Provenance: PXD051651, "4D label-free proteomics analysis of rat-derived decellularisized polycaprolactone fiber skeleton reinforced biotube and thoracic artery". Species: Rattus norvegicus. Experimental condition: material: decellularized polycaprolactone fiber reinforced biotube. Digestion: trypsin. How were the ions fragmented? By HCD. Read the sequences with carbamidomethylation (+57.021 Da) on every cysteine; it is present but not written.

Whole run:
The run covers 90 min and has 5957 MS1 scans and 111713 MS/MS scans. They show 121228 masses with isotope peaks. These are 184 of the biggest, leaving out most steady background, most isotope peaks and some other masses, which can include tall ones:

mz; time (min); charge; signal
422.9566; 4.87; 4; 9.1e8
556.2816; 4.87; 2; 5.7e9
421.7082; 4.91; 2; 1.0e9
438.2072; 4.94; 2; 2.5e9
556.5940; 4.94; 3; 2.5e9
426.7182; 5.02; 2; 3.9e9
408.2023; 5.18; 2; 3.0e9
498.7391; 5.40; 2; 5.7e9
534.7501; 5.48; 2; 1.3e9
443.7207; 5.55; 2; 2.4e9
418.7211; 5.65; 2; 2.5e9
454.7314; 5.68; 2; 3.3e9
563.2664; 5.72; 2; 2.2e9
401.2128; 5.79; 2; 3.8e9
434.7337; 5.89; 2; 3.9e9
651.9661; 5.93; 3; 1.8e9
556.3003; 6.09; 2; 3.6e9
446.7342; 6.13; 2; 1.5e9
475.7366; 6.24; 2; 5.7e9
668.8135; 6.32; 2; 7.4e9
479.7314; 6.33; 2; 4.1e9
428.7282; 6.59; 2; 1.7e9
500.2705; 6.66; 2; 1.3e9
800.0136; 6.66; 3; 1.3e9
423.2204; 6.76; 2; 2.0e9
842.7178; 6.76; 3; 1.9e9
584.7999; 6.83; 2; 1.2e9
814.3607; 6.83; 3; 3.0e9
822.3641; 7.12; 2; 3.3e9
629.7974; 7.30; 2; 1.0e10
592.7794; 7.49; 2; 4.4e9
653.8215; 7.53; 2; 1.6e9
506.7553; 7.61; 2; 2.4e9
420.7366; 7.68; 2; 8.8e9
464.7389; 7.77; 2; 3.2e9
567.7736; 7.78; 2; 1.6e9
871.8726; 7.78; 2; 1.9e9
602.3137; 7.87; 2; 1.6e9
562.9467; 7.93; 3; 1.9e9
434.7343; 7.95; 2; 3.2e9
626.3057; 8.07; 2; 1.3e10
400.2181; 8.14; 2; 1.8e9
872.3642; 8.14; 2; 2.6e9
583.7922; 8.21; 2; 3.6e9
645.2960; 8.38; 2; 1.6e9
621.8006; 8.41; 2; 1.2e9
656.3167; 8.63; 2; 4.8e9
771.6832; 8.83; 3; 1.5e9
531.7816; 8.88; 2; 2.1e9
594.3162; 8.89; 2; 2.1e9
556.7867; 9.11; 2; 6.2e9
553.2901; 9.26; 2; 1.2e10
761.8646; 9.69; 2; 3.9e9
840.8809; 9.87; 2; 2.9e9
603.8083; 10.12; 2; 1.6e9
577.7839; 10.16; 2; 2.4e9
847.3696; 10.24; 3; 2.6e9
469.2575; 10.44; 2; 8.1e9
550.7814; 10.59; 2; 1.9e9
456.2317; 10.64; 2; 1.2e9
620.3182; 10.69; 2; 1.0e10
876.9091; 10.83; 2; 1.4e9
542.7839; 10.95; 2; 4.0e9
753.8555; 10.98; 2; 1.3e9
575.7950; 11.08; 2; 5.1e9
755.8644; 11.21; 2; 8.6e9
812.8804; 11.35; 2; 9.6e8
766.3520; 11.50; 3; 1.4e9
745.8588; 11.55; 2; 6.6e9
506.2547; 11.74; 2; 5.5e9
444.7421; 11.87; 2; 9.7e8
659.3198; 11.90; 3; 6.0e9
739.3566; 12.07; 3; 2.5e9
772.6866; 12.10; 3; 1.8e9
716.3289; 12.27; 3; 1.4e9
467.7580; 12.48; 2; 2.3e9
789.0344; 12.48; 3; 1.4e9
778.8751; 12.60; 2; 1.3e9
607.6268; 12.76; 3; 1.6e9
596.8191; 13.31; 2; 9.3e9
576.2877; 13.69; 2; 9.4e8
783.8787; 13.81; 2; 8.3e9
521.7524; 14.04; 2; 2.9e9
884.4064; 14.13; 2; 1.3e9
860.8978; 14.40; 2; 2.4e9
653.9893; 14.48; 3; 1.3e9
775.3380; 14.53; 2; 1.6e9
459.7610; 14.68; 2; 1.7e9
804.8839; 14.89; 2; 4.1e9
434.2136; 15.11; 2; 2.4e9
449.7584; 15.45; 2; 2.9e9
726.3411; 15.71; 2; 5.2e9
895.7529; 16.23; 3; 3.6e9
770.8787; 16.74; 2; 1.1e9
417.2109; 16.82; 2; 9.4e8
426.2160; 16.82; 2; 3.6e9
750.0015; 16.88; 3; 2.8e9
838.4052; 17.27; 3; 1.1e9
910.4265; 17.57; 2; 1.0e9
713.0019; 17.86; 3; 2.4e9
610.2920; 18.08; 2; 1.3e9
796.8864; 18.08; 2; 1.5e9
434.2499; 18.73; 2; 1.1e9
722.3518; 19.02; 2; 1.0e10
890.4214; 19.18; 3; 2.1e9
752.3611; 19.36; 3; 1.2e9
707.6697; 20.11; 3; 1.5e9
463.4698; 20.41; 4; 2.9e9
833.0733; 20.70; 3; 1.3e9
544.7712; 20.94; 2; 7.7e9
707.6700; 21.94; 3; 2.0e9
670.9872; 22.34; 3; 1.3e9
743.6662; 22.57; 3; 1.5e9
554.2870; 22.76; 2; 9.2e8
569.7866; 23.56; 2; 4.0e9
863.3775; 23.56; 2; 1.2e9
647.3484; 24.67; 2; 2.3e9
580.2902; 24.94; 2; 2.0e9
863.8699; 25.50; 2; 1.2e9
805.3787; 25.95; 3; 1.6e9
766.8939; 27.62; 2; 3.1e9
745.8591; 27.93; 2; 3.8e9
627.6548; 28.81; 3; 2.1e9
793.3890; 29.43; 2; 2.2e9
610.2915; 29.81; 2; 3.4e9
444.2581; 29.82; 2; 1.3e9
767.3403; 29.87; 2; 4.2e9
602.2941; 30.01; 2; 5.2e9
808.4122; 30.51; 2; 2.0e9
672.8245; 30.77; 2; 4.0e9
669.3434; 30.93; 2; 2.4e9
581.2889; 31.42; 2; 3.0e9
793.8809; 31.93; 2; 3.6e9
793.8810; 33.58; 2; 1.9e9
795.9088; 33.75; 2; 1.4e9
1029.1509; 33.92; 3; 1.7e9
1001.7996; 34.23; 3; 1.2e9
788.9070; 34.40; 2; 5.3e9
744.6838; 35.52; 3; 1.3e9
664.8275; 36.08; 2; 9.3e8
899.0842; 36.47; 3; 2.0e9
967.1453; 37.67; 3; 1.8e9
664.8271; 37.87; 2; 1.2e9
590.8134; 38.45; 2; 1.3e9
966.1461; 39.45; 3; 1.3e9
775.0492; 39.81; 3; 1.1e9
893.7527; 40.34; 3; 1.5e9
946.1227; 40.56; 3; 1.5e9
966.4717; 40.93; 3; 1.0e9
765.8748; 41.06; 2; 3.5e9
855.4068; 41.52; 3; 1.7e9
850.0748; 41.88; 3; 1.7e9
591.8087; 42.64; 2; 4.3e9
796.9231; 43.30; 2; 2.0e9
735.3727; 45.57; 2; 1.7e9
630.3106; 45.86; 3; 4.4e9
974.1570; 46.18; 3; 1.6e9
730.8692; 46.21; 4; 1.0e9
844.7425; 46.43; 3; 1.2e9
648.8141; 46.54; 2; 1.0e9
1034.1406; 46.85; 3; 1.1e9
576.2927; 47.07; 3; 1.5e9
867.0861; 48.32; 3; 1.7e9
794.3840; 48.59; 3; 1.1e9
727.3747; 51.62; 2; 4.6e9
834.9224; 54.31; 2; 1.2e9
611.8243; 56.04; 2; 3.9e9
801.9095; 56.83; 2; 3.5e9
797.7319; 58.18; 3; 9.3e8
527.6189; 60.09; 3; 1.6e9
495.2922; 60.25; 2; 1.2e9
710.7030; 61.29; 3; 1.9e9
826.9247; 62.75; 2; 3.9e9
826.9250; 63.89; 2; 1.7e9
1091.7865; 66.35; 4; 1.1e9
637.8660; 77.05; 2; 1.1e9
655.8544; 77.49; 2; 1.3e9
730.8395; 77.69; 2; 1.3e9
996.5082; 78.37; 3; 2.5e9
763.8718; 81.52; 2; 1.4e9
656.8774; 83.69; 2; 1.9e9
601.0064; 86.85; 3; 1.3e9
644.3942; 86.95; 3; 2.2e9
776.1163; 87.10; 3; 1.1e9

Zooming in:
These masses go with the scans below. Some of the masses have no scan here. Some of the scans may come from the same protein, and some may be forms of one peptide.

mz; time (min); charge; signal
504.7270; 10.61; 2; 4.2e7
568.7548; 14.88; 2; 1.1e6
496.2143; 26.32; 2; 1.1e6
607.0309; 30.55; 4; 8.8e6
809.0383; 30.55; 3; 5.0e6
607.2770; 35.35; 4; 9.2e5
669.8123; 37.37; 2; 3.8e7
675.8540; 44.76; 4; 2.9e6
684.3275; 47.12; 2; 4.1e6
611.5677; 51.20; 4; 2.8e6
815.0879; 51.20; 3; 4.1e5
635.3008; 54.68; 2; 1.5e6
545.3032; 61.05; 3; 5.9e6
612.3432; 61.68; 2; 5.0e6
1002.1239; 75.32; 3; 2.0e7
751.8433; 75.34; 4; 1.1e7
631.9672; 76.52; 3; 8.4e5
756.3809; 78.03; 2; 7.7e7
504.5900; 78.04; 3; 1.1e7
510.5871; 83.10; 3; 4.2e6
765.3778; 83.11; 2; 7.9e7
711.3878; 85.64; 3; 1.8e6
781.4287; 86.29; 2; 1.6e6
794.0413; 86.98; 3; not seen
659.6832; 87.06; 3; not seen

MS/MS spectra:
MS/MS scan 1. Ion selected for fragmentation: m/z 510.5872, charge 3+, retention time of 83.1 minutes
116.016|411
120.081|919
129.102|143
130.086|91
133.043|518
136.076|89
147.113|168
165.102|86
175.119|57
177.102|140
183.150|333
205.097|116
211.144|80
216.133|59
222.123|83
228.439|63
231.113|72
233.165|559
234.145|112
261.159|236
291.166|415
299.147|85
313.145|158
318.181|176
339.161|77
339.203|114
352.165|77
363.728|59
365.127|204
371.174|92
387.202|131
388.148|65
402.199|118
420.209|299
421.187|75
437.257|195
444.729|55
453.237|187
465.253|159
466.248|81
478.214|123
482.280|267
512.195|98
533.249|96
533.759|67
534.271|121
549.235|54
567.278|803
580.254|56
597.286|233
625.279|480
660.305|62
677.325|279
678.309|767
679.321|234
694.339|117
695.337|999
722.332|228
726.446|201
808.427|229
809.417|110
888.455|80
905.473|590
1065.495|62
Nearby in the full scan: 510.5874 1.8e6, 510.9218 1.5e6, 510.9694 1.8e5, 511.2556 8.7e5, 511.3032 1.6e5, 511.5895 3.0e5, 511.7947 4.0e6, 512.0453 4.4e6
Proposed sequence: LFGFCPLQFEGSK [99%]
What each peak is:
695.337 y(6)
120.081 imm F
567.278 y(5)
678.309 y(6)-17
905.473 y(8)
233.165 a(2)
133.043 imm C(cam)
625.279 b(5)
291.166 y(3)
183.150 internal PL-28
420.209 y(4)
677.325 y(6)-18
261.159 b(2)
597.286 a(5)
808.427 y(7)
722.332 b(6)
365.127 internal GFC
437.257 a(4)
453.237 y(8)^2
318.181 b(3)
147.113 y(1)
465.253 b(4)
129.102 y(1)-18
177.102 internal FG-28
402.199 y(4)-18
694.339 a(6)
205.097 internal FG
339.203 internal PLQ
234.145 y(2)
512.195 internal FGFC
371.174 internal CPL
130.086 y(1)-17
211.144 internal PL
352.165 internal FGF
1065.495 y(9)
216.133 y(2)-18
444.729 y(8)-17^2

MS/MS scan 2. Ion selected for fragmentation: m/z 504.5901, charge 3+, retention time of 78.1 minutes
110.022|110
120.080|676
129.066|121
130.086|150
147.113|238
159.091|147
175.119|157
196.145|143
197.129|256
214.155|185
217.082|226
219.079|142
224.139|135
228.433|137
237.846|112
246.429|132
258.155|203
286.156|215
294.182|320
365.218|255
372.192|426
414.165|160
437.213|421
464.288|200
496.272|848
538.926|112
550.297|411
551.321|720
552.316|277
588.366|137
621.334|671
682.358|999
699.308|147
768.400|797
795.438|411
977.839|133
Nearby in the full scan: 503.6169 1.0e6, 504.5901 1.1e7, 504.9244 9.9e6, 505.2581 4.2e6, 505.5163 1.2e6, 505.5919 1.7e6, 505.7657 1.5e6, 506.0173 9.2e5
Proposed sequence: WVSESQIMSVAFK [99%]
What each peak is:
682.358 y(6)
551.321 y(5)
120.080 imm F
795.438 y(7)
294.182 y(2)
365.218 y(3)
147.113 y(1)
217.082 internal SE
286.156 b(2)
464.288 y(4)
130.086 y(1)-17
159.091 imm W
699.308 b(6)-18
219.079 internal MS

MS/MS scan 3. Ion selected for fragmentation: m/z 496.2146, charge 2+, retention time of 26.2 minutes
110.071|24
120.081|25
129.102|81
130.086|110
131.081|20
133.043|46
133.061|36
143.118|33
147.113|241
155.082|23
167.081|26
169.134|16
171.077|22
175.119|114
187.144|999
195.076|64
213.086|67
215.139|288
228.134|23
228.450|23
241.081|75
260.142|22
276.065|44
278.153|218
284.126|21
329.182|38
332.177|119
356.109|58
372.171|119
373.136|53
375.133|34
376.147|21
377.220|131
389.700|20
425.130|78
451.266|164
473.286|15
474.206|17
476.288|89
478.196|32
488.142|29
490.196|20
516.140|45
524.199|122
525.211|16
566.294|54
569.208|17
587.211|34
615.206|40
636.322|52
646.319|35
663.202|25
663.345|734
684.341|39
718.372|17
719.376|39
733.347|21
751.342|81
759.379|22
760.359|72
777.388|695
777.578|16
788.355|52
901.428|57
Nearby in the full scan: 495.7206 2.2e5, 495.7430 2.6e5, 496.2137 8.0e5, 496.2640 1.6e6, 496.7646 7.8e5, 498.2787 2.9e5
Proposed sequence: [-17.0265]-QEDCVVMK [99%]
What each peak is:
147.113 y(1)
278.153 y(2)
377.220 y(3)
130.086 y(1)-17
476.288 y(4)
129.102 y(1)-18
751.342 y(6)
241.081 b(2)
213.086 a(2)
356.109 b(3)
636.322 y(5)
133.043 imm C(cam)
516.140 b(4)
615.206 b(5)
375.133 internal DCV
587.211 a(5)
488.142 a(4)
260.142 y(2)-18

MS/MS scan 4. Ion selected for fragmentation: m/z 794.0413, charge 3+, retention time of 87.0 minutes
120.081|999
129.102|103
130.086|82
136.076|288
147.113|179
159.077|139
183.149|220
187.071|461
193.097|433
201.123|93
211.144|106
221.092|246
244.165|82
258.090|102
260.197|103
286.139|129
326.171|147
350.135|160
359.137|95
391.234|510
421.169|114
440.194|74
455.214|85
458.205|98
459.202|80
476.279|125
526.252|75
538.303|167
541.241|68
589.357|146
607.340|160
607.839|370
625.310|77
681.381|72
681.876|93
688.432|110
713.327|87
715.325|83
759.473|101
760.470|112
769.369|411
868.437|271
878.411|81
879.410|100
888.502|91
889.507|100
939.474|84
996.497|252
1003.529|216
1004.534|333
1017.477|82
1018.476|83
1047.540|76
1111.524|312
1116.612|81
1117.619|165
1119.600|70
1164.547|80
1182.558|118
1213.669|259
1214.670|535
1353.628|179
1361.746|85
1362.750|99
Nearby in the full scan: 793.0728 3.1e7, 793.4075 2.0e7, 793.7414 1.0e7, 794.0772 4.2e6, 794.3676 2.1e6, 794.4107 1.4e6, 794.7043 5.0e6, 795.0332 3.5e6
Proposed sequence: GYEAMYSLLGNANGAVCAFPFK [90%]
What each peak is:
120.081 imm F
391.234 y(3)
193.097 a(2)
769.369 y(6)
136.076 imm Y
868.437 y(7)
996.497 y(9)
221.092 b(2)
147.113 y(1)
538.303 y(4)
350.135 b(3)
421.169 b(4)
129.102 y(1)-18
939.474 y(8)
130.086 y(1)-17
1164.547 y(11)-17
Probable co-eluting peptide: GEVPCTVTTAFPLDEAVLSELK, charge 3, m/z 792.74; its peaks: b(2) 187.071, y(2) 260.197, b(3) 286.139, y(5) 589.357, y(8) 888.502, y(9) 1003.529, y(10) 1116.612, y(11) 1213.669

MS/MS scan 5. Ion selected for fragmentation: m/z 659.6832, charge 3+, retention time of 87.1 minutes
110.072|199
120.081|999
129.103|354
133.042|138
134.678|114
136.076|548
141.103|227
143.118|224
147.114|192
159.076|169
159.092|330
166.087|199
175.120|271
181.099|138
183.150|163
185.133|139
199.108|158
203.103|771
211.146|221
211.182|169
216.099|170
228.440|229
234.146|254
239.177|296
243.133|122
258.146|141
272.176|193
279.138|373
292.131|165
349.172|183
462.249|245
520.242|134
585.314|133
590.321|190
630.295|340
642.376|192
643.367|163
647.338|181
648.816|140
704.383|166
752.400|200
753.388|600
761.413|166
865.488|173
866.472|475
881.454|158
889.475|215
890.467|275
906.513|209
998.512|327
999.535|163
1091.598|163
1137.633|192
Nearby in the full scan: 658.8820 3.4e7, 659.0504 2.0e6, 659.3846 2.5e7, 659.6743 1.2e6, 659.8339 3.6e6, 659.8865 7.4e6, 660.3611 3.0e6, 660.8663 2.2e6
Proposed sequence: LWNTDPLTGILYQIN[+0.9840]SK [98%]
What each peak is:
753.388 y(6)
136.076 imm Y
866.472 y(7)
129.103 y(1)-18
630.295 b(5)
159.092 imm W
998.512 b(9)
234.146 y(2)
462.249 y(4)
166.087 y(3)-18^2
272.176 a(2)
147.114 y(1)
1137.633 y(10)
590.321 y(5)
349.172 y(3)
520.242 internal YQIN[+0.9840]

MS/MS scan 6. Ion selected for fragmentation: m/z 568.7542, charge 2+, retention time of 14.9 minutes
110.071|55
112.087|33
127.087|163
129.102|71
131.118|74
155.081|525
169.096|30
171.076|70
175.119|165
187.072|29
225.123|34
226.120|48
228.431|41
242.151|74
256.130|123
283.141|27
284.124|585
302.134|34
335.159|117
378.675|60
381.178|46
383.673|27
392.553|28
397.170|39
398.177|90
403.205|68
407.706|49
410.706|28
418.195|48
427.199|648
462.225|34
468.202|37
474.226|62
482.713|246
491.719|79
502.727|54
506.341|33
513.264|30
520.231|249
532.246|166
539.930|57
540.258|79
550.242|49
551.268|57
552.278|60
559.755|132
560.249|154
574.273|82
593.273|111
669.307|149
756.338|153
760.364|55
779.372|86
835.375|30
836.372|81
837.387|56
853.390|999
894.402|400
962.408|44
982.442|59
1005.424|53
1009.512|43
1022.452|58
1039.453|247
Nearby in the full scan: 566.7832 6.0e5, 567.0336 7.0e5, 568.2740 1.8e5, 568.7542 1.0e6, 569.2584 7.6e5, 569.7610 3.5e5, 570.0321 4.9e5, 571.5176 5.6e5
Proposed sequence: PGEPSHENNR [90%]
What each peak is:
853.390 y(7)
427.199 y(7)^2
284.124 b(3)
155.081 b(2)
520.231 y(9)^2
1039.453 y(9)
482.713 y(8)-18^2
532.246 y(4)
175.119 y(1)
127.087 a(2)
560.249 precursor-17^2
756.338 y(6)
669.307 y(5)
559.755 precursor-18^2
256.130 a(3)
335.159 y(5)^2
836.372 y(7)-17
491.719 y(8)^2
403.205 y(3)
378.675 y(6)^2
982.442 y(8)
110.071 imm H
418.195 y(7)-18^2
381.178 b(4)
962.408 b(9)
112.087 imm R-17
835.375 y(7)-18
187.072 internal GE

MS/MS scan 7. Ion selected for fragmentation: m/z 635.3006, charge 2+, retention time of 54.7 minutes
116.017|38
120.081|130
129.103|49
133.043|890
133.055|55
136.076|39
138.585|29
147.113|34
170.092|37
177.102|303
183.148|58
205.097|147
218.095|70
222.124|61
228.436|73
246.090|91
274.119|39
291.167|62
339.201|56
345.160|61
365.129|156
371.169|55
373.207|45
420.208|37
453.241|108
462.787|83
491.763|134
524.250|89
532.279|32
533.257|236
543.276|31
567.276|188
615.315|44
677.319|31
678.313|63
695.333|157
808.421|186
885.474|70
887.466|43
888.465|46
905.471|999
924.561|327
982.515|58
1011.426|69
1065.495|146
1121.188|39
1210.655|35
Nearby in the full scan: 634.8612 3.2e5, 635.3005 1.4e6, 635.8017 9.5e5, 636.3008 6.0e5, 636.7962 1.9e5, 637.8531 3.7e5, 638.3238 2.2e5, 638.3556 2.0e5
Compared with scan 1, this peptide measures about 260.15 Da lighter. Recurring here: that scan's y(3), y(4), y(5), y(6), y(7), y(8), y(8)^2 and y(9). Moved by the same mass: scan 1's b(4) to 205.097 (b(2) here), b(5) to 365.129 (b(3) here).
Proposed sequence: GFCPLQFEGSK [99%]
What each peak is:
905.471 y(8)
133.043 imm C(cam)
177.102 a(2)
533.257 y(9)^2
567.276 y(5)
808.421 y(7)
695.333 y(6)
365.129 b(3)
205.097 b(2)
1065.495 y(9)
120.081 imm F
453.241 y(8)^2
524.250 y(9)-18^2
678.313 y(6)-17
291.167 y(3)
339.201 internal PLQ
129.103 y(1)-18
888.465 y(8)-18 iso1
615.315 internal PLQFE
887.466 y(8)-18
420.208 y(4)
147.113 y(1)
677.319 y(6)-18

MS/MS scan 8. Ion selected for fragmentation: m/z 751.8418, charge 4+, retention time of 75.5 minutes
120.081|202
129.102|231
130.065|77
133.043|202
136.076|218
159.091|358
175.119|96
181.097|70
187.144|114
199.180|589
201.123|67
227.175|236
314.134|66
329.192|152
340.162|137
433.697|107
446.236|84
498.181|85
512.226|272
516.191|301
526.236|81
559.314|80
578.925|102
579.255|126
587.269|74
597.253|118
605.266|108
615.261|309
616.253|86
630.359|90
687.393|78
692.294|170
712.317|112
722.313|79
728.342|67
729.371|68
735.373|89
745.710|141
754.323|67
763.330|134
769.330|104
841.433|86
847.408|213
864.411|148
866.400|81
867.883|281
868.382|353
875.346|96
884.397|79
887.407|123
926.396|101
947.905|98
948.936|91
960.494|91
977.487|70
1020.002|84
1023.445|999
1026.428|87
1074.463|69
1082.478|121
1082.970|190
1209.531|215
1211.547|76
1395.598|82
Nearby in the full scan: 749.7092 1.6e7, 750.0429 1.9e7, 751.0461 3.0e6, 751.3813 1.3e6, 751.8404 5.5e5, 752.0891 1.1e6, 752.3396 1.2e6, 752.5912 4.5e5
Proposed sequence: IIPSESDVPTACPNQWWPYAGHCYR [90%]
What each peak is:
1023.445 y(8)
199.180 a(2)
159.091 imm W
868.382 y(13)^2 iso1
615.261 internal PSESDV
516.191 internal PSESD
867.883 y(13)^2
512.226 y(8)^2
227.175 b(2)
136.076 imm Y
1209.531 y(9)
133.043 imm C(cam)
692.294 y(5)
340.162 internal PNQ
763.330 y(6)
579.255 y(13)^3 iso1
1082.478 y(17)^2
712.317 internal PNQWW
605.266 y(9)^2
578.925 y(13)^3
926.396 y(7)
947.905 y(14)^2
175.119 y(1)
841.433 b(8)
1395.598 y(10)
314.134 internal PSE

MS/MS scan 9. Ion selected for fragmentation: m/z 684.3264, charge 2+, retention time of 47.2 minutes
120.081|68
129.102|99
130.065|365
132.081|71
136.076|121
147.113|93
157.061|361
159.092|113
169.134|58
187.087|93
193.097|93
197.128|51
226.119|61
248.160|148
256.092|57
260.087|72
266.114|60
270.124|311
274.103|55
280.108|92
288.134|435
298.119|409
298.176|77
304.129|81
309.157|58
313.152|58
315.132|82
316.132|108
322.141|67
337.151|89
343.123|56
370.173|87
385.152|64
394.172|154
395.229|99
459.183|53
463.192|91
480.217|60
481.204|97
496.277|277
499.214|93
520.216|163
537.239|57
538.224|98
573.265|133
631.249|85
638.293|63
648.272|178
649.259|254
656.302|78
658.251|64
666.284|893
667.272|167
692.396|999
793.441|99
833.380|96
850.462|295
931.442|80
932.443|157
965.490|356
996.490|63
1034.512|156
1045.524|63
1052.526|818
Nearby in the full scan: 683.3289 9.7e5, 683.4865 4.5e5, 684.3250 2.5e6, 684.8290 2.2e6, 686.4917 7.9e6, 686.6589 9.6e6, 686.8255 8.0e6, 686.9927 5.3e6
Proposed sequence: EWSDGTPVTFTK [99%]
What each peak is:
692.396 y(6)
1052.526 y(10)
288.134 a(2)
298.119 b(2)-18
965.490 y(9)
850.462 y(8)
496.277 y(4)
1034.512 y(10)-18
248.160 y(2)
159.092 imm W
316.132 b(2)
129.102 y(1)-18
395.229 y(3)
793.441 y(7)
147.113 y(1)
298.176 internal TPV
260.087 internal SDG
120.081 imm F
385.152 b(3)-18
658.251 b(6)-18
169.134 internal PV-28
256.092 internal DGT-18
274.103 internal DGT
197.128 internal PV

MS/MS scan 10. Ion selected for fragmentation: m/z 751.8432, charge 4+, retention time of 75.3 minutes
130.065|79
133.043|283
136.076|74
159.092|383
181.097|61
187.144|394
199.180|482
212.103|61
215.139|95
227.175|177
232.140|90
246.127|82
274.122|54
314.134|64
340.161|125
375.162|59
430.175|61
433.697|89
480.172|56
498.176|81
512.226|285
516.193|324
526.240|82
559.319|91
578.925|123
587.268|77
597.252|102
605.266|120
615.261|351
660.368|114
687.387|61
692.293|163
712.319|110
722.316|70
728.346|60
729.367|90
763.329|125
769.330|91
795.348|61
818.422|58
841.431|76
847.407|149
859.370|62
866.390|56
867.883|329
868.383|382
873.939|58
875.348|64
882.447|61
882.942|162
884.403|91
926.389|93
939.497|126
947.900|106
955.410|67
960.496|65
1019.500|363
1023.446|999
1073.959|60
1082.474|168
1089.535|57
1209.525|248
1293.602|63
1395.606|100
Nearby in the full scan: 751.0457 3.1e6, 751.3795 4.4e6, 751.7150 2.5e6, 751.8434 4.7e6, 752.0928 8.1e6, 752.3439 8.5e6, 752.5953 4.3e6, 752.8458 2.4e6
The same precursor as scan 8 and at about the same time. The peaks in common include that scan's y(8)^2, y(9), y(9)^2, y(10), y(13)^2, y(13)^3, y(14)^2 and y(17)^2.
Proposed sequence: IIPSESDVPTACPNQWWPYAGHCYR [90%]
What each peak is:
1023.446 y(8)
199.180 a(2)
159.092 imm W
868.383 y(13)^2 iso1
615.261 internal PSESDV
867.883 y(13)^2
516.193 internal PSESD
512.226 y(8)^2
133.043 imm C(cam)
1209.525 y(9)
227.175 b(2)
1082.474 y(17)^2
692.293 y(5)
763.329 y(6)
340.161 internal PNQ
578.925 y(13)^3
605.266 y(9)^2
712.319 internal PNQWW
947.900 y(14)^2
1395.606 y(10)
926.389 y(7)
526.240 internal PNQW
841.431 b(8)
136.076 imm Y
314.134 internal PSE
859.370 y(13)-17^2
430.175 internal PTAC
212.103 internal PN
1073.959 y(17)-17^2

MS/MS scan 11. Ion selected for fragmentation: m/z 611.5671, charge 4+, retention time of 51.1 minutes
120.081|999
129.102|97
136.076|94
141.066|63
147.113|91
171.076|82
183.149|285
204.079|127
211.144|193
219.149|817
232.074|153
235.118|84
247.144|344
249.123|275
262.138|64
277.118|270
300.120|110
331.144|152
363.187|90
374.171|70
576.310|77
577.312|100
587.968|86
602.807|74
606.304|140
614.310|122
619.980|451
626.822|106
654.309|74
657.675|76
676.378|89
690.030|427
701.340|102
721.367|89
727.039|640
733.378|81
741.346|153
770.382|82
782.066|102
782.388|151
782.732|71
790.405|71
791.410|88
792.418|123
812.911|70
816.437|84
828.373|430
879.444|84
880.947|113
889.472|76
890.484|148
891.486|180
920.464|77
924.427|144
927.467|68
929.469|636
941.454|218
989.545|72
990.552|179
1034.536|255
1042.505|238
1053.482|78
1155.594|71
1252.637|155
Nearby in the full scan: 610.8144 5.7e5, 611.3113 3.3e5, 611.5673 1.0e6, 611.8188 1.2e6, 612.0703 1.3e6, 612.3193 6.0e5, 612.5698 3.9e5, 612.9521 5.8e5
Proposed sequence: VFEPLPHENKPLTLSSYQTDK [99%]
What each peak is:
120.081 imm F
219.149 a(2)
929.469 y(16)^2
619.980 y(16)^3
828.373 y(7)
690.030 y(18)^3
247.144 b(2)
183.149 internal PL-28
249.123 internal FE-28
277.118 internal FE
1034.536 y(18)^2
1042.505 y(9)
941.454 y(8)
211.144 internal PL
1252.637 y(11)
741.346 y(6)
924.427 y(8)-17
880.947 y(15)^2
626.822 y(11)^2
782.066 y(20)^3
129.102 y(1)-18
136.076 imm Y
147.113 y(1)
363.187 y(3)
235.118 internal PH
920.464 y(16)-18^2
657.675 y(17)^3
654.309 y(5)
1155.594 y(10)
374.171 internal FEP
262.138 y(2)
Probable co-eluting peptide: CAVVDVPFGGAK, charge 2, m/z 610.31; its peaks: b(2) 232.074, b(3) 331.144, y(6) 576.310, y(8) 790.405, y(9) 889.472

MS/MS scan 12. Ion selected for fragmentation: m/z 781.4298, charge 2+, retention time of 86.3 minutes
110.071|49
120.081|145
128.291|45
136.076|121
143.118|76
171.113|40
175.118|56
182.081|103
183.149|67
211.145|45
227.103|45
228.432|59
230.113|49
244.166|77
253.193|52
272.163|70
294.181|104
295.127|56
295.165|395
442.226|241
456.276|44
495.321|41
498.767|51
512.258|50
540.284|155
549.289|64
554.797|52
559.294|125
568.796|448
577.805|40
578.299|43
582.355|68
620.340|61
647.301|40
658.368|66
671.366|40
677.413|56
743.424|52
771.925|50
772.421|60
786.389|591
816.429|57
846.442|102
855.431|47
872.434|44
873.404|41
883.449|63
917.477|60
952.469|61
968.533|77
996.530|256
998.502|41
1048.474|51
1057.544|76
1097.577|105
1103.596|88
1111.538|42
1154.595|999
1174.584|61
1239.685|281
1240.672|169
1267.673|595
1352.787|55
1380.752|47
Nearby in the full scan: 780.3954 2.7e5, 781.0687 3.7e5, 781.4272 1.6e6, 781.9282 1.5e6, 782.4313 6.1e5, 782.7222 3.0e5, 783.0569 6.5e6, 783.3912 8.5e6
Proposed sequence: RLWNTDPLTGILY [90%]
What each peak is:
1154.595 b(10)
1267.673 b(11)
786.389 b(6)
568.796 b(10)-18^2
295.165 y(2)
1239.685 a(11)
996.530 b(8)
442.226 b(7)^2
540.284 b(9)-18^2
136.076 imm Y
1097.577 b(9)
182.081 y(1)
968.533 a(8)
143.118 internal GI-28
272.163 internal LTG
183.149 internal PL-28
549.289 b(9)^2
883.449 b(7)
772.421 precursor-18^2
498.767 b(8)^2
1380.752 b(12)
211.145 internal PL
456.276 b(3)
171.113 internal GI
671.366 b(5)
577.805 b(10)^2

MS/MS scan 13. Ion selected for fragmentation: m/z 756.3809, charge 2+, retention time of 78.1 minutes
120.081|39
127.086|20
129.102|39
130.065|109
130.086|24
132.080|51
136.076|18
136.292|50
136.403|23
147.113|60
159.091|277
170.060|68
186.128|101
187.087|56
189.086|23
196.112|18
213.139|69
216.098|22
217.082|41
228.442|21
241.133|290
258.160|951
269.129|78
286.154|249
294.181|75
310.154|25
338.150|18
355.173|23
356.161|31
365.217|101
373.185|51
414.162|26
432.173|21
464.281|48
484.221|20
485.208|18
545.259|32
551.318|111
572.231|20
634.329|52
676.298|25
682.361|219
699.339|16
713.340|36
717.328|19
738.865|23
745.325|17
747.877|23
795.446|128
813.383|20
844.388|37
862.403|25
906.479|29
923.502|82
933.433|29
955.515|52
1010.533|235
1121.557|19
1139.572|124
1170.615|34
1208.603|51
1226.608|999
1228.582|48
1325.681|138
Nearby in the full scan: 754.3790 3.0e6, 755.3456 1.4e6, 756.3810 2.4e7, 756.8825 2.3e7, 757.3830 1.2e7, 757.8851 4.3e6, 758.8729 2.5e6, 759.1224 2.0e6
Same neutral mass as scan 2, at another charge and at about the same time. Shared peaks include that scan's b(2), y(1), y(2), y(3), y(4), y(5), y(6) and y(7).
Proposed sequence: WVSESQIMSVAFK [99%]
What each peak is:
1226.608 y(11)
258.160 a(2)
159.091 imm W
286.154 b(2)
1010.533 y(9)
682.361 y(6)
1325.681 y(12)
795.446 y(7)
1139.572 y(10)
551.318 y(5)
365.217 y(3)
923.502 y(8)
294.181 y(2)
147.113 y(1)
373.185 b(3)
1208.603 y(11)-18
464.281 y(4)
217.082 internal SE
120.081 imm F
129.102 y(1)-18
906.479 y(8)-17
130.086 y(1)-17
747.877 precursor-17^2
355.173 b(3)-18
189.086 internal SE-28
216.098 internal SQ
432.173 internal SESQ
484.221 b(4)-18
813.383 b(7)-17
1121.557 y(10)-18
717.328 b(6)

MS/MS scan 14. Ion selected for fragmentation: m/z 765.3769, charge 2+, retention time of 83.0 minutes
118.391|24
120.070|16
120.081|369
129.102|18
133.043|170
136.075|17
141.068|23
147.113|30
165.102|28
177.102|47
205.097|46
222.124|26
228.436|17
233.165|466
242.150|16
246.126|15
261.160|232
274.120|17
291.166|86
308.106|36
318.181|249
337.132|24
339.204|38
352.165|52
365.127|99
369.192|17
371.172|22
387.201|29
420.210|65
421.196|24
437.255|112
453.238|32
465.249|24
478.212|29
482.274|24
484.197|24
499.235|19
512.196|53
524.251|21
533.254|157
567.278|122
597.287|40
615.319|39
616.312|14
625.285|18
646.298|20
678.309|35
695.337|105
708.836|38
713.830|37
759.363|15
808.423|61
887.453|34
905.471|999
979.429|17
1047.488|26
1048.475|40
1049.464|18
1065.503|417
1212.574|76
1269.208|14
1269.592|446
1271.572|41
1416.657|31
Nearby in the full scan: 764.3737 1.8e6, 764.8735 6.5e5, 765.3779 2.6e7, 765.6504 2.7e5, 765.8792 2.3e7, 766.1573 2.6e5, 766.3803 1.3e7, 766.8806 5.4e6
Same neutral mass as scan 1, at another charge and at about the same time. Recurring here: scan 1's y(3), y(4), y(5), y(6), y(7), y(8), y(8)^2 and y(9).
Proposed sequence: LFGFCPLQFEGSK [99%]
What each peak is:
905.471 y(8)
233.165 a(2)
1269.592 y(11)
1065.503 y(9)
120.081 imm F
318.181 b(3)
261.160 b(2)
133.043 imm C(cam)
533.254 y(9)^2
567.278 y(5)
437.255 a(4)
695.337 y(6)
365.127 internal GFC
291.166 y(3)
1212.574 y(10)
420.210 y(4)
808.423 y(7)
512.196 internal FGFC
352.165 internal FGF
177.102 internal FG-28
205.097 internal FG
1048.475 y(9)-17
597.287 a(5)
708.836 y(12)^2
339.204 internal PLQ
308.106 internal FC
678.309 y(6)-17
887.453 y(8)-18
453.238 y(8)^2
1416.657 y(12)
147.113 y(1)
1047.488 y(9)-18
465.249 b(4)
371.172 internal CPL
524.251 y(9)-18^2
499.235 internal CPLQ
129.102 y(1)-18
625.285 b(5)
242.150 internal LQ

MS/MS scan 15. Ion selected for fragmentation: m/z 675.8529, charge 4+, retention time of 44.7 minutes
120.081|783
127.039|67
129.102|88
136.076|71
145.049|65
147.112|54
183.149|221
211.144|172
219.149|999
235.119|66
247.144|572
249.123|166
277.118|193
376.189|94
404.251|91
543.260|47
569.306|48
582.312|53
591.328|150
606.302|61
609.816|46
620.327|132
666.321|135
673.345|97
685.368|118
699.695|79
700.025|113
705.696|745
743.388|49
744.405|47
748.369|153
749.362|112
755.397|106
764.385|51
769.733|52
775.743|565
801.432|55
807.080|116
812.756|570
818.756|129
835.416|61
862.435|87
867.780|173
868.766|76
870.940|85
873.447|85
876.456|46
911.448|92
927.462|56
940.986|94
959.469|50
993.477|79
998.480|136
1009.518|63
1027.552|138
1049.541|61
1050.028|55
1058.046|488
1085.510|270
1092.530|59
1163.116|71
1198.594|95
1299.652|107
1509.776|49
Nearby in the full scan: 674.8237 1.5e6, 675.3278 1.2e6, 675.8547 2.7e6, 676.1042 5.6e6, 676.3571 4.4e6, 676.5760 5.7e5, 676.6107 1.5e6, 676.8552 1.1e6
Against scan 11, the neutral mass is about 257.14 Da heavier. Shared peaks include scan 11's b(2) and y(1). Shifted by that mass: that scan's y(3) to 620.327 (y(5) here), y(5) to 911.448 (y(7) here), y(6) to 998.480 (y(8) here), y(7) to 1085.510 (y(9) here), y(8) to 1198.594 (y(10) here).
Proposed sequence: VFEPLPHENKPLTLSSYQTDKEK [99%]
What each peak is:
219.149 a(2)
120.081 imm F
705.696 y(18)^3
247.144 b(2)
775.743 y(20)^3
1058.046 y(18)^2
1085.510 y(9)
183.149 internal PL-28
277.118 internal FE
867.780 y(22)^3
211.144 internal PL
249.123 internal FE-28
998.480 y(8)
620.327 y(5)
818.756 y(21)^3
1299.652 y(11)
755.397 y(13)^2
673.345 y(17)^3
1198.594 y(10)
376.189 b(3)
940.986 y(16)^2
911.448 y(7)
404.251 y(3)
129.102 y(1)-18
136.076 imm Y
1163.116 y(20)^2
235.119 internal PH
1009.518 y(17)^2
606.302 internal PHENK
1049.541 y(18)-17^2
147.112 y(1)
1509.776 y(13)
743.388 y(19)^3
543.260 y(9)^2
876.456 y(15)^2

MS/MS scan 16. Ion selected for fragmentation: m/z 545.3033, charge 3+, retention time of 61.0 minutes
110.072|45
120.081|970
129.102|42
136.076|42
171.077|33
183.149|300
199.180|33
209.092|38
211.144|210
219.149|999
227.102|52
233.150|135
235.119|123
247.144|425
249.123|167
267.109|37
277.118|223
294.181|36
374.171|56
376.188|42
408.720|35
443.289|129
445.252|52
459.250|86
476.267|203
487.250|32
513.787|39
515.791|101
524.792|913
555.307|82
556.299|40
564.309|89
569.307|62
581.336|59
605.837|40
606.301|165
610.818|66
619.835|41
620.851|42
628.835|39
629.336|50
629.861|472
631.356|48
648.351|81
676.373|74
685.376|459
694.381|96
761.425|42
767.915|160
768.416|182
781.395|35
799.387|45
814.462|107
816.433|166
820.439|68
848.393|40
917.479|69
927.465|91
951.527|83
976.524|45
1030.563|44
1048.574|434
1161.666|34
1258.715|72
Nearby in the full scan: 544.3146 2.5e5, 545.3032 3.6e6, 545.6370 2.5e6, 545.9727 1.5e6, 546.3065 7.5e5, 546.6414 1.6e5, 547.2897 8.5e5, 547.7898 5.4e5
Compared with scan 11, this peptide measures about 809.35 Da lighter. Shared peaks include that scan's b(2). Moved by the same mass, divided by the ion's charge: that scan's y(9) to 233.150 (y(2) here), y(11) to 443.289 (y(4) here), y(15)^2 to 476.267 (y(8)^2 here), y(16)^2 to 524.792 (y(9)^2 here), y(18)^2 to 629.861 (y(11)^2 here).
Proposed sequence: VFEPLPHENKPLTL [99%]
What each peak is:
219.149 a(2)
120.081 imm F
524.792 y(9)^2
629.861 y(11)^2
685.376 y(12)-18^2
1048.574 y(9)
247.144 b(2)
183.149 internal PL-28
277.118 internal FE
211.144 internal PL
476.267 y(8)^2
768.416 y(13)^2 iso1
249.123 internal FE-28
606.301 internal PHENK
767.915 y(13)^2
233.150 y(2)
443.289 y(4)
235.119 internal PH
814.462 y(7)
515.791 y(9)-18^2
694.381 y(12)^2
951.527 y(8)
1258.715 y(11)
820.439 b(7)
581.336 y(10)^2
374.171 internal FEP
227.102 internal EP
445.252 internal PLPH
110.072 imm H
1030.563 y(9)-18
376.188 b(3)
620.851 y(11)-18^2
209.092 internal EP-18
267.109 internal HE
1161.666 y(10)

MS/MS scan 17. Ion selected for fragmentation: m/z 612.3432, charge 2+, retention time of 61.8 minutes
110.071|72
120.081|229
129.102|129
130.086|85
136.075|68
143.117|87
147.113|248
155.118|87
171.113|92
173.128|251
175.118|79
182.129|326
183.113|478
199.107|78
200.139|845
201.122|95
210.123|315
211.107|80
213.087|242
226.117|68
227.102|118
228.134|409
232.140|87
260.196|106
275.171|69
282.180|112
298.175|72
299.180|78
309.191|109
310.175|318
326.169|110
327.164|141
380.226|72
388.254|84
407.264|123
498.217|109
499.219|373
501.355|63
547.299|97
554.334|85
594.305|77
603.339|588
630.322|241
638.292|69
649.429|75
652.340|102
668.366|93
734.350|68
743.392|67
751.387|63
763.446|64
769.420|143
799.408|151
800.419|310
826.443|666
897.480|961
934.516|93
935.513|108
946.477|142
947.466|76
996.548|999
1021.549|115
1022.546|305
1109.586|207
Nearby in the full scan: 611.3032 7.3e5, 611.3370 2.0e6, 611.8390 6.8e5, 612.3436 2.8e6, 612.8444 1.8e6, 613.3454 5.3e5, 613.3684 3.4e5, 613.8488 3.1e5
Proposed sequence: QVVAGTNFFIK [99%]
What each peak is:
996.548 y(9)
897.480 y(8)
200.139 a(2)
826.443 y(7)
603.339 precursor-18^2
228.134 b(2)
310.175 b(3)-17
210.123 b(2)-18
147.113 y(1)
120.081 imm F
799.408 b(8)-18
769.420 y(6)
946.477 b(9)-18
129.102 y(1)-18
407.264 y(3)
309.191 b(3)-18
260.196 y(2)
652.340 b(7)-18
171.113 internal VA
143.117 internal VA-28
130.086 y(1)-17
554.334 y(4)
211.107 b(2)-17
947.466 b(9)-17
380.226 b(4)-18

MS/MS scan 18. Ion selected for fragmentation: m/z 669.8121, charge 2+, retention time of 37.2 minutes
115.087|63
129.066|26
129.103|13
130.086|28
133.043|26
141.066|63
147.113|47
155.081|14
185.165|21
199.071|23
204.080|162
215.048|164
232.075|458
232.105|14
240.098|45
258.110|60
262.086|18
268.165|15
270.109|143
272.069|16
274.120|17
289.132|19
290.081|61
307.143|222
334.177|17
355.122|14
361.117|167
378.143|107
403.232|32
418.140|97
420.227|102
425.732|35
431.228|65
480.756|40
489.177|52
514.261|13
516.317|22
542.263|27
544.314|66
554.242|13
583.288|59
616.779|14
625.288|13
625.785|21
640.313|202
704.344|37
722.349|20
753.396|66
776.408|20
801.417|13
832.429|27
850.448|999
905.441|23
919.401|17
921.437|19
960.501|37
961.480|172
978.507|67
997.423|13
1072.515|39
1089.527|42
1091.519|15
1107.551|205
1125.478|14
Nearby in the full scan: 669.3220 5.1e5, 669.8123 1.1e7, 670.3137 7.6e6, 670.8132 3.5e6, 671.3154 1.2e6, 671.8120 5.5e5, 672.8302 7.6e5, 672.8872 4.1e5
Proposed sequence: ACEQPLGYICK [99%]
What each peak is:
850.448 y(7)
232.075 b(2)
307.143 y(2)
1107.551 y(9)
640.313 y(5)
961.480 y(8)-17
361.117 b(3)
204.080 a(2)
420.227 y(3)
418.140 internal CEQ
978.507 y(8)
753.396 y(6)
544.314 internal PLGYI
431.228 internal PLGY
290.081 internal CE
258.110 internal EQ
583.288 y(4)
489.177 b(4)
147.113 y(1)
240.098 internal EQ-18
704.344 internal PLGYIC
425.732 y(7)^2
130.086 y(1)-17
133.043 imm C(cam)
625.785 y(10)-17^2
289.132 y(2)-18
262.086 internal CE-28
334.177 internal LGY
919.401 b(8)
274.120 internal IC
272.069 internal CE-18
268.165 internal PLG
625.288 y(10)-18^2
129.103 y(1)-18

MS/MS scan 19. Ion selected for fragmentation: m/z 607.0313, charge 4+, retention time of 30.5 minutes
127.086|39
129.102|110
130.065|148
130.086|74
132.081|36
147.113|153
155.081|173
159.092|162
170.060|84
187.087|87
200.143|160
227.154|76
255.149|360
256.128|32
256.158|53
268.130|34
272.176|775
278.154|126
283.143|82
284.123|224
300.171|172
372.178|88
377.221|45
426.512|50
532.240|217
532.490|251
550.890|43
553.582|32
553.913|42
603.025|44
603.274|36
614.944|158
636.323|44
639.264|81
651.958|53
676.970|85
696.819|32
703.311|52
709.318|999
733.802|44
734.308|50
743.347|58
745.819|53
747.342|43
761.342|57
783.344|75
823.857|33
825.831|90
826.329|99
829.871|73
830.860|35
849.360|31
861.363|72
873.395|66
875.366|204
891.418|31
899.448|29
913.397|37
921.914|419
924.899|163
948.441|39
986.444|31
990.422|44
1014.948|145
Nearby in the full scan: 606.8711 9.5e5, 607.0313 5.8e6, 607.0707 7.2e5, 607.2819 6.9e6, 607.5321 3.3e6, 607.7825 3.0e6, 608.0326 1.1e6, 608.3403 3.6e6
Relative to scan 3, the neutral mass is about 1433.68 Da heavier. The peaks in common include scan 3's y(1), y(2), y(3) and y(5).
Proposed sequence: WLPGEPSHENNRQEDCVVMK [99%]
What each peak is:
709.318 y(18)^3
272.176 a(2)
921.914 y(15)^2
532.490 y(18)^4 iso1
284.123 internal PGE
532.240 y(18)^4
155.081 internal PG
300.171 b(2)
159.092 imm W
614.944 y(15)^3
147.113 y(1)
1014.948 y(17)^2
278.154 y(2)
129.102 y(1)-18
676.970 y(17)^3
130.086 y(1)-17
829.871 y(13)^2
873.395 y(14)^2
761.342 y(12)^2
377.221 y(3)
636.323 y(5)
553.913 y(13)^3 iso1
127.086 internal PG-28
913.397 y(15)-17^2
553.582 y(13)^3
696.819 y(11)^2
986.444 y(16)^2

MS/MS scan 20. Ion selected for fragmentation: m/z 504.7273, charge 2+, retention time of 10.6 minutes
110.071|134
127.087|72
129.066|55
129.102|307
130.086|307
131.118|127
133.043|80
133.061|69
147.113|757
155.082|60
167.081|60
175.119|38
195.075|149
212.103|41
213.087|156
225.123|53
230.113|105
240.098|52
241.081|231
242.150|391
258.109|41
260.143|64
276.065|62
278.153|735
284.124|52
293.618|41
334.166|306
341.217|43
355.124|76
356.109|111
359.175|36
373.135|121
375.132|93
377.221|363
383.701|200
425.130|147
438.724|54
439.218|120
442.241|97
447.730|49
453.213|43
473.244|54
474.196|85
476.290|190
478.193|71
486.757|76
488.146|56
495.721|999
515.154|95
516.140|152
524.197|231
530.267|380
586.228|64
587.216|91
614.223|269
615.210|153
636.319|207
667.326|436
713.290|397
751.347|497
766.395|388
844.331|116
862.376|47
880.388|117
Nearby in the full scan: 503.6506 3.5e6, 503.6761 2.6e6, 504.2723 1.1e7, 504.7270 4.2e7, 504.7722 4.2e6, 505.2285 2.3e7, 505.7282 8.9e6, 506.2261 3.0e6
Compared with scan 3, this peptide measures about 17.03 Da heavier. Shared peaks include that scan's y(1), y(2), y(3), y(4), y(5) and y(6). Moved by the same mass: scan 3's b(2) to 258.109, b(3) to 373.135.
Proposed sequence: QEDCVVMK [99%]
What each peak is:
495.721 precursor-18^2
147.113 y(1)
278.153 y(2)
751.347 y(6)
713.290 b(6)-18
377.221 y(3)
129.102 y(1)-18
130.086 y(1)-17
614.223 b(5)-18
241.081 b(2)-17
636.319 y(5)
476.290 y(4)
615.210 b(5)-17
516.140 b(4)-17
373.135 b(3)
880.388 y(7)
844.331 b(7)-18
356.109 b(3)-17
230.113 a(2)
515.154 b(4)-18
375.132 internal DCV
133.043 imm C(cam)
355.124 b(3)-18
260.143 y(2)-18
276.065 internal DC
240.098 b(2)-18
862.376 y(7)-18
258.109 b(2)
359.175 internal CVV

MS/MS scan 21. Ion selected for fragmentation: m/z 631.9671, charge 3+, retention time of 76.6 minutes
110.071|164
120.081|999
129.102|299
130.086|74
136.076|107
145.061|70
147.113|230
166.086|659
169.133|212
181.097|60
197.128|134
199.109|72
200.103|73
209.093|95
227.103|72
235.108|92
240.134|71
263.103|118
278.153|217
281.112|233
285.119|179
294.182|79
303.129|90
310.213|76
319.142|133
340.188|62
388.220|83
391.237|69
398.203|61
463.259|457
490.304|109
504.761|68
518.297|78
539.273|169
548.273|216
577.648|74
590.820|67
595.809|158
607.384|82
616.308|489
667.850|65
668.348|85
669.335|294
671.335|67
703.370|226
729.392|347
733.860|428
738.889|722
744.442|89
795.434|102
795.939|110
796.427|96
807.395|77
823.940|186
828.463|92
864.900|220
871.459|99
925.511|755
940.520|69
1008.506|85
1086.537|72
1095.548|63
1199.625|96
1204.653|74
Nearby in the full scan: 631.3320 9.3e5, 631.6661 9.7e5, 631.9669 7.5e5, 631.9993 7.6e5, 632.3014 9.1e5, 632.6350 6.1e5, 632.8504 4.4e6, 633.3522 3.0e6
Proposed sequence: KEGGDLASIHSIEEFDF [99%]
What each peak is:
120.081 imm F
166.086 y(1)
733.860 b(14)^2
669.335 b(13)^2
281.112 y(2)
864.900 b(16)^2
548.273 b(11)^2
539.273 b(11)-18^2
110.071 imm H
595.809 b(12)-18^2
263.103 y(2)-18
871.459 b(9)
235.108 b(5)-18^2
1008.506 b(10)
807.395 b(15)^2
240.134 b(2)-18
504.761 b(10)^2
671.335 b(7)
1095.548 b(11)

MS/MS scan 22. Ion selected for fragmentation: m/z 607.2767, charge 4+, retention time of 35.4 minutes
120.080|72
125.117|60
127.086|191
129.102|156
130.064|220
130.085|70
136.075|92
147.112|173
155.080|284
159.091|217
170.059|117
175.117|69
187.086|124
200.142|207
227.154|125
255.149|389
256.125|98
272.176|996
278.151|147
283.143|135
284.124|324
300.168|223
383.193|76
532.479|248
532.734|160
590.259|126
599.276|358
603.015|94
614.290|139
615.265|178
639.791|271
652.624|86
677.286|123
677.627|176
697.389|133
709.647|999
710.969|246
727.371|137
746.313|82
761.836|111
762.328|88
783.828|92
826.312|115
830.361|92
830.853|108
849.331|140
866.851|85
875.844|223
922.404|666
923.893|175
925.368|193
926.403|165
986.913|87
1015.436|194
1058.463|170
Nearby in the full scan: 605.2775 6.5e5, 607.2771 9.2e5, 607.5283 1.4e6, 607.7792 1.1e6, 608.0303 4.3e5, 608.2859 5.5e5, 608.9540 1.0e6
Against scan 19, the neutral mass is about 0.98 Da heavier. Recurring here: scan 19's b(2), y(1) and y(2). Moved by the same mass, divided by the ion's charge: that scan's y(12)^2 to 761.836, y(13)^2 to 830.361, y(15)^2 to 922.404, y(15)^3 to 615.265, y(16)^2 to 986.913.
Proposed sequence: WLPGEPSHEN[+0.9840]NRQEDCVVMK [75%]; alternatively WLPGEPSHENN[+0.9840]RQEDCVVMK [10%]
Same sequence; the site is what is uncertain.
What each peak is, assuming the first:
709.647 y(18)^3
272.176 a(2)
922.404 y(15)^2
284.124 internal PGE
155.080 internal PG
639.791 y(10)^2
532.479 y(18)^4
300.168 b(2)
159.091 imm W
1015.436 y(17)^2
127.086 internal PG-28
615.265 y(15)^3
147.112 y(1)
532.734 y(18)^4 iso1
129.102 y(1)-18
278.151 y(2)
677.286 y(17)^3
761.836 y(12)^2
603.015 precursor-17^4
830.361 y(13)^2
986.913 y(16)^2
130.085 y(1)-17

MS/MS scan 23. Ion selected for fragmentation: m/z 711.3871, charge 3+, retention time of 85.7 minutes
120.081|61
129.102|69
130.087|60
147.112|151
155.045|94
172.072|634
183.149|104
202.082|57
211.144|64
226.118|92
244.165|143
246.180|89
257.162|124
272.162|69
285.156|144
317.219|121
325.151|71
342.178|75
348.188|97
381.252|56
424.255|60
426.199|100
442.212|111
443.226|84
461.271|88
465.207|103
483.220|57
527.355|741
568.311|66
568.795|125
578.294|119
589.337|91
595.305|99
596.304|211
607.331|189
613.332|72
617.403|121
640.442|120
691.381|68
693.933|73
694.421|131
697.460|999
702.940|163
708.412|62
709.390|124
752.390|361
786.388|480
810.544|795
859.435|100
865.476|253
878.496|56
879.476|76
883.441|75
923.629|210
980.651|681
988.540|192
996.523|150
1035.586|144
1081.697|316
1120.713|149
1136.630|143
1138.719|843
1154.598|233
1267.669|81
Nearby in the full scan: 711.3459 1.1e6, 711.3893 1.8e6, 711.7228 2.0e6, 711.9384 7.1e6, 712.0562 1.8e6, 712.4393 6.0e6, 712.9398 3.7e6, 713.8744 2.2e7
Relative to scan 12, this peptide measures about 570.29 Da heavier. Recurring here: that scan's b(6), b(7), b(8), b(10) and b(11). Moved by the same mass: scan 12's y(1) to 752.390 (y(6) here), y(2) to 865.476 (y(7) here).
Proposed sequence: RLWNTDPLTGILYQINSK [99%]
What each peak is:
786.388 b(6)
752.390 y(6)
865.476 y(7)
1154.598 b(10)
147.112 y(1)
996.523 b(8)
1035.586 y(9)
1136.630 y(10)
568.795 b(10)-18^2
348.188 y(3)
589.337 y(5)
461.271 y(4)
443.226 internal QINS
1267.669 b(11)
883.441 b(7)
129.102 y(1)-18
272.162 internal LTG
130.087 y(1)-17

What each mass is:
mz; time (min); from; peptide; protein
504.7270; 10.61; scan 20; QEDCVVMK; Mrc1
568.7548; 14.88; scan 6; PGEPSHENNR; Mrc1
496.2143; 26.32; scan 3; [-17.0265]-QEDCVVMK; Mrc1
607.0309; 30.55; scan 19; WLPGEPSHENNRQEDCVVMK; Mrc1
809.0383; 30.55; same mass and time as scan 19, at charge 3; WLPGEPSHENNRQEDCVVMK; Mrc1
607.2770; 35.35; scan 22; WLPGEPSHEN[+0.9840]NRQEDCVVMK (site uncertain); Mrc1
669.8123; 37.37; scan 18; ACEQPLGYICK; Mrc1
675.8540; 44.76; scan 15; VFEPLPHENKPLTLSSYQTDKEK; Cstb
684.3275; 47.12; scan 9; EWSDGTPVTFTK; Mrc1
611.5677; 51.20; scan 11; VFEPLPHENKPLTLSSYQTDK; Cstb
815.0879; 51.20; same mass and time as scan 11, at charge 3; VFEPLPHENKPLTLSSYQTDK; Cstb
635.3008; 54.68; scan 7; GFCPLQFEGSK; Mrc1
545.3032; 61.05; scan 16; VFEPLPHENKPLTL; Cstb
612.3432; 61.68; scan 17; QVVAGTNFFIK; Cstb
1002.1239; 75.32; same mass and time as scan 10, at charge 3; IIPSESDVPTACPNQWWPYAGHCYR; Mrc1
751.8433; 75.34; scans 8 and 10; IIPSESDVPTACPNQWWPYAGHCYR; Mrc1
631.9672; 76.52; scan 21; KEGGDLASIHSIEEFDF; Mrc1
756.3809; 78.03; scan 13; WVSESQIMSVAFK; Mrc1
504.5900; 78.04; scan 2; WVSESQIMSVAFK; Mrc1
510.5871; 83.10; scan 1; LFGFCPLQFEGSK; Mrc1
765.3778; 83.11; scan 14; LFGFCPLQFEGSK; Mrc1
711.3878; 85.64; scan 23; RLWNTDPLTGILYQINSK; Mrc1
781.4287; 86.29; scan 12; RLWNTDPLTGILY; Mrc1
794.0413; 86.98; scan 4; GYEAMYSLLGNANGAVCAFPFK; Mrc1
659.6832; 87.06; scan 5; LWNTDPLTGILYQIN[+0.9840]SK; Mrc1

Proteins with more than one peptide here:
- Scans 1, 2, 3, 4, 5, 6, 7, 8, 9, 10, 12, 13, 14, 18, 19, 20, 21, 22 and 23: 14 peptides of Macrophage mannose receptor 1 (Mrc1, D3ZD31). These scans cover residues 67-79, 159-180, 212-242, 358-382, 400-416, 443-474 and 484-494 of its 1463 residues.
- Scans 11, 15, 16 and 17: 4 peptides of Cystatin-B (Cstb, P01041). These scans cover residues 46-56 and 69-91 of its 98 residues.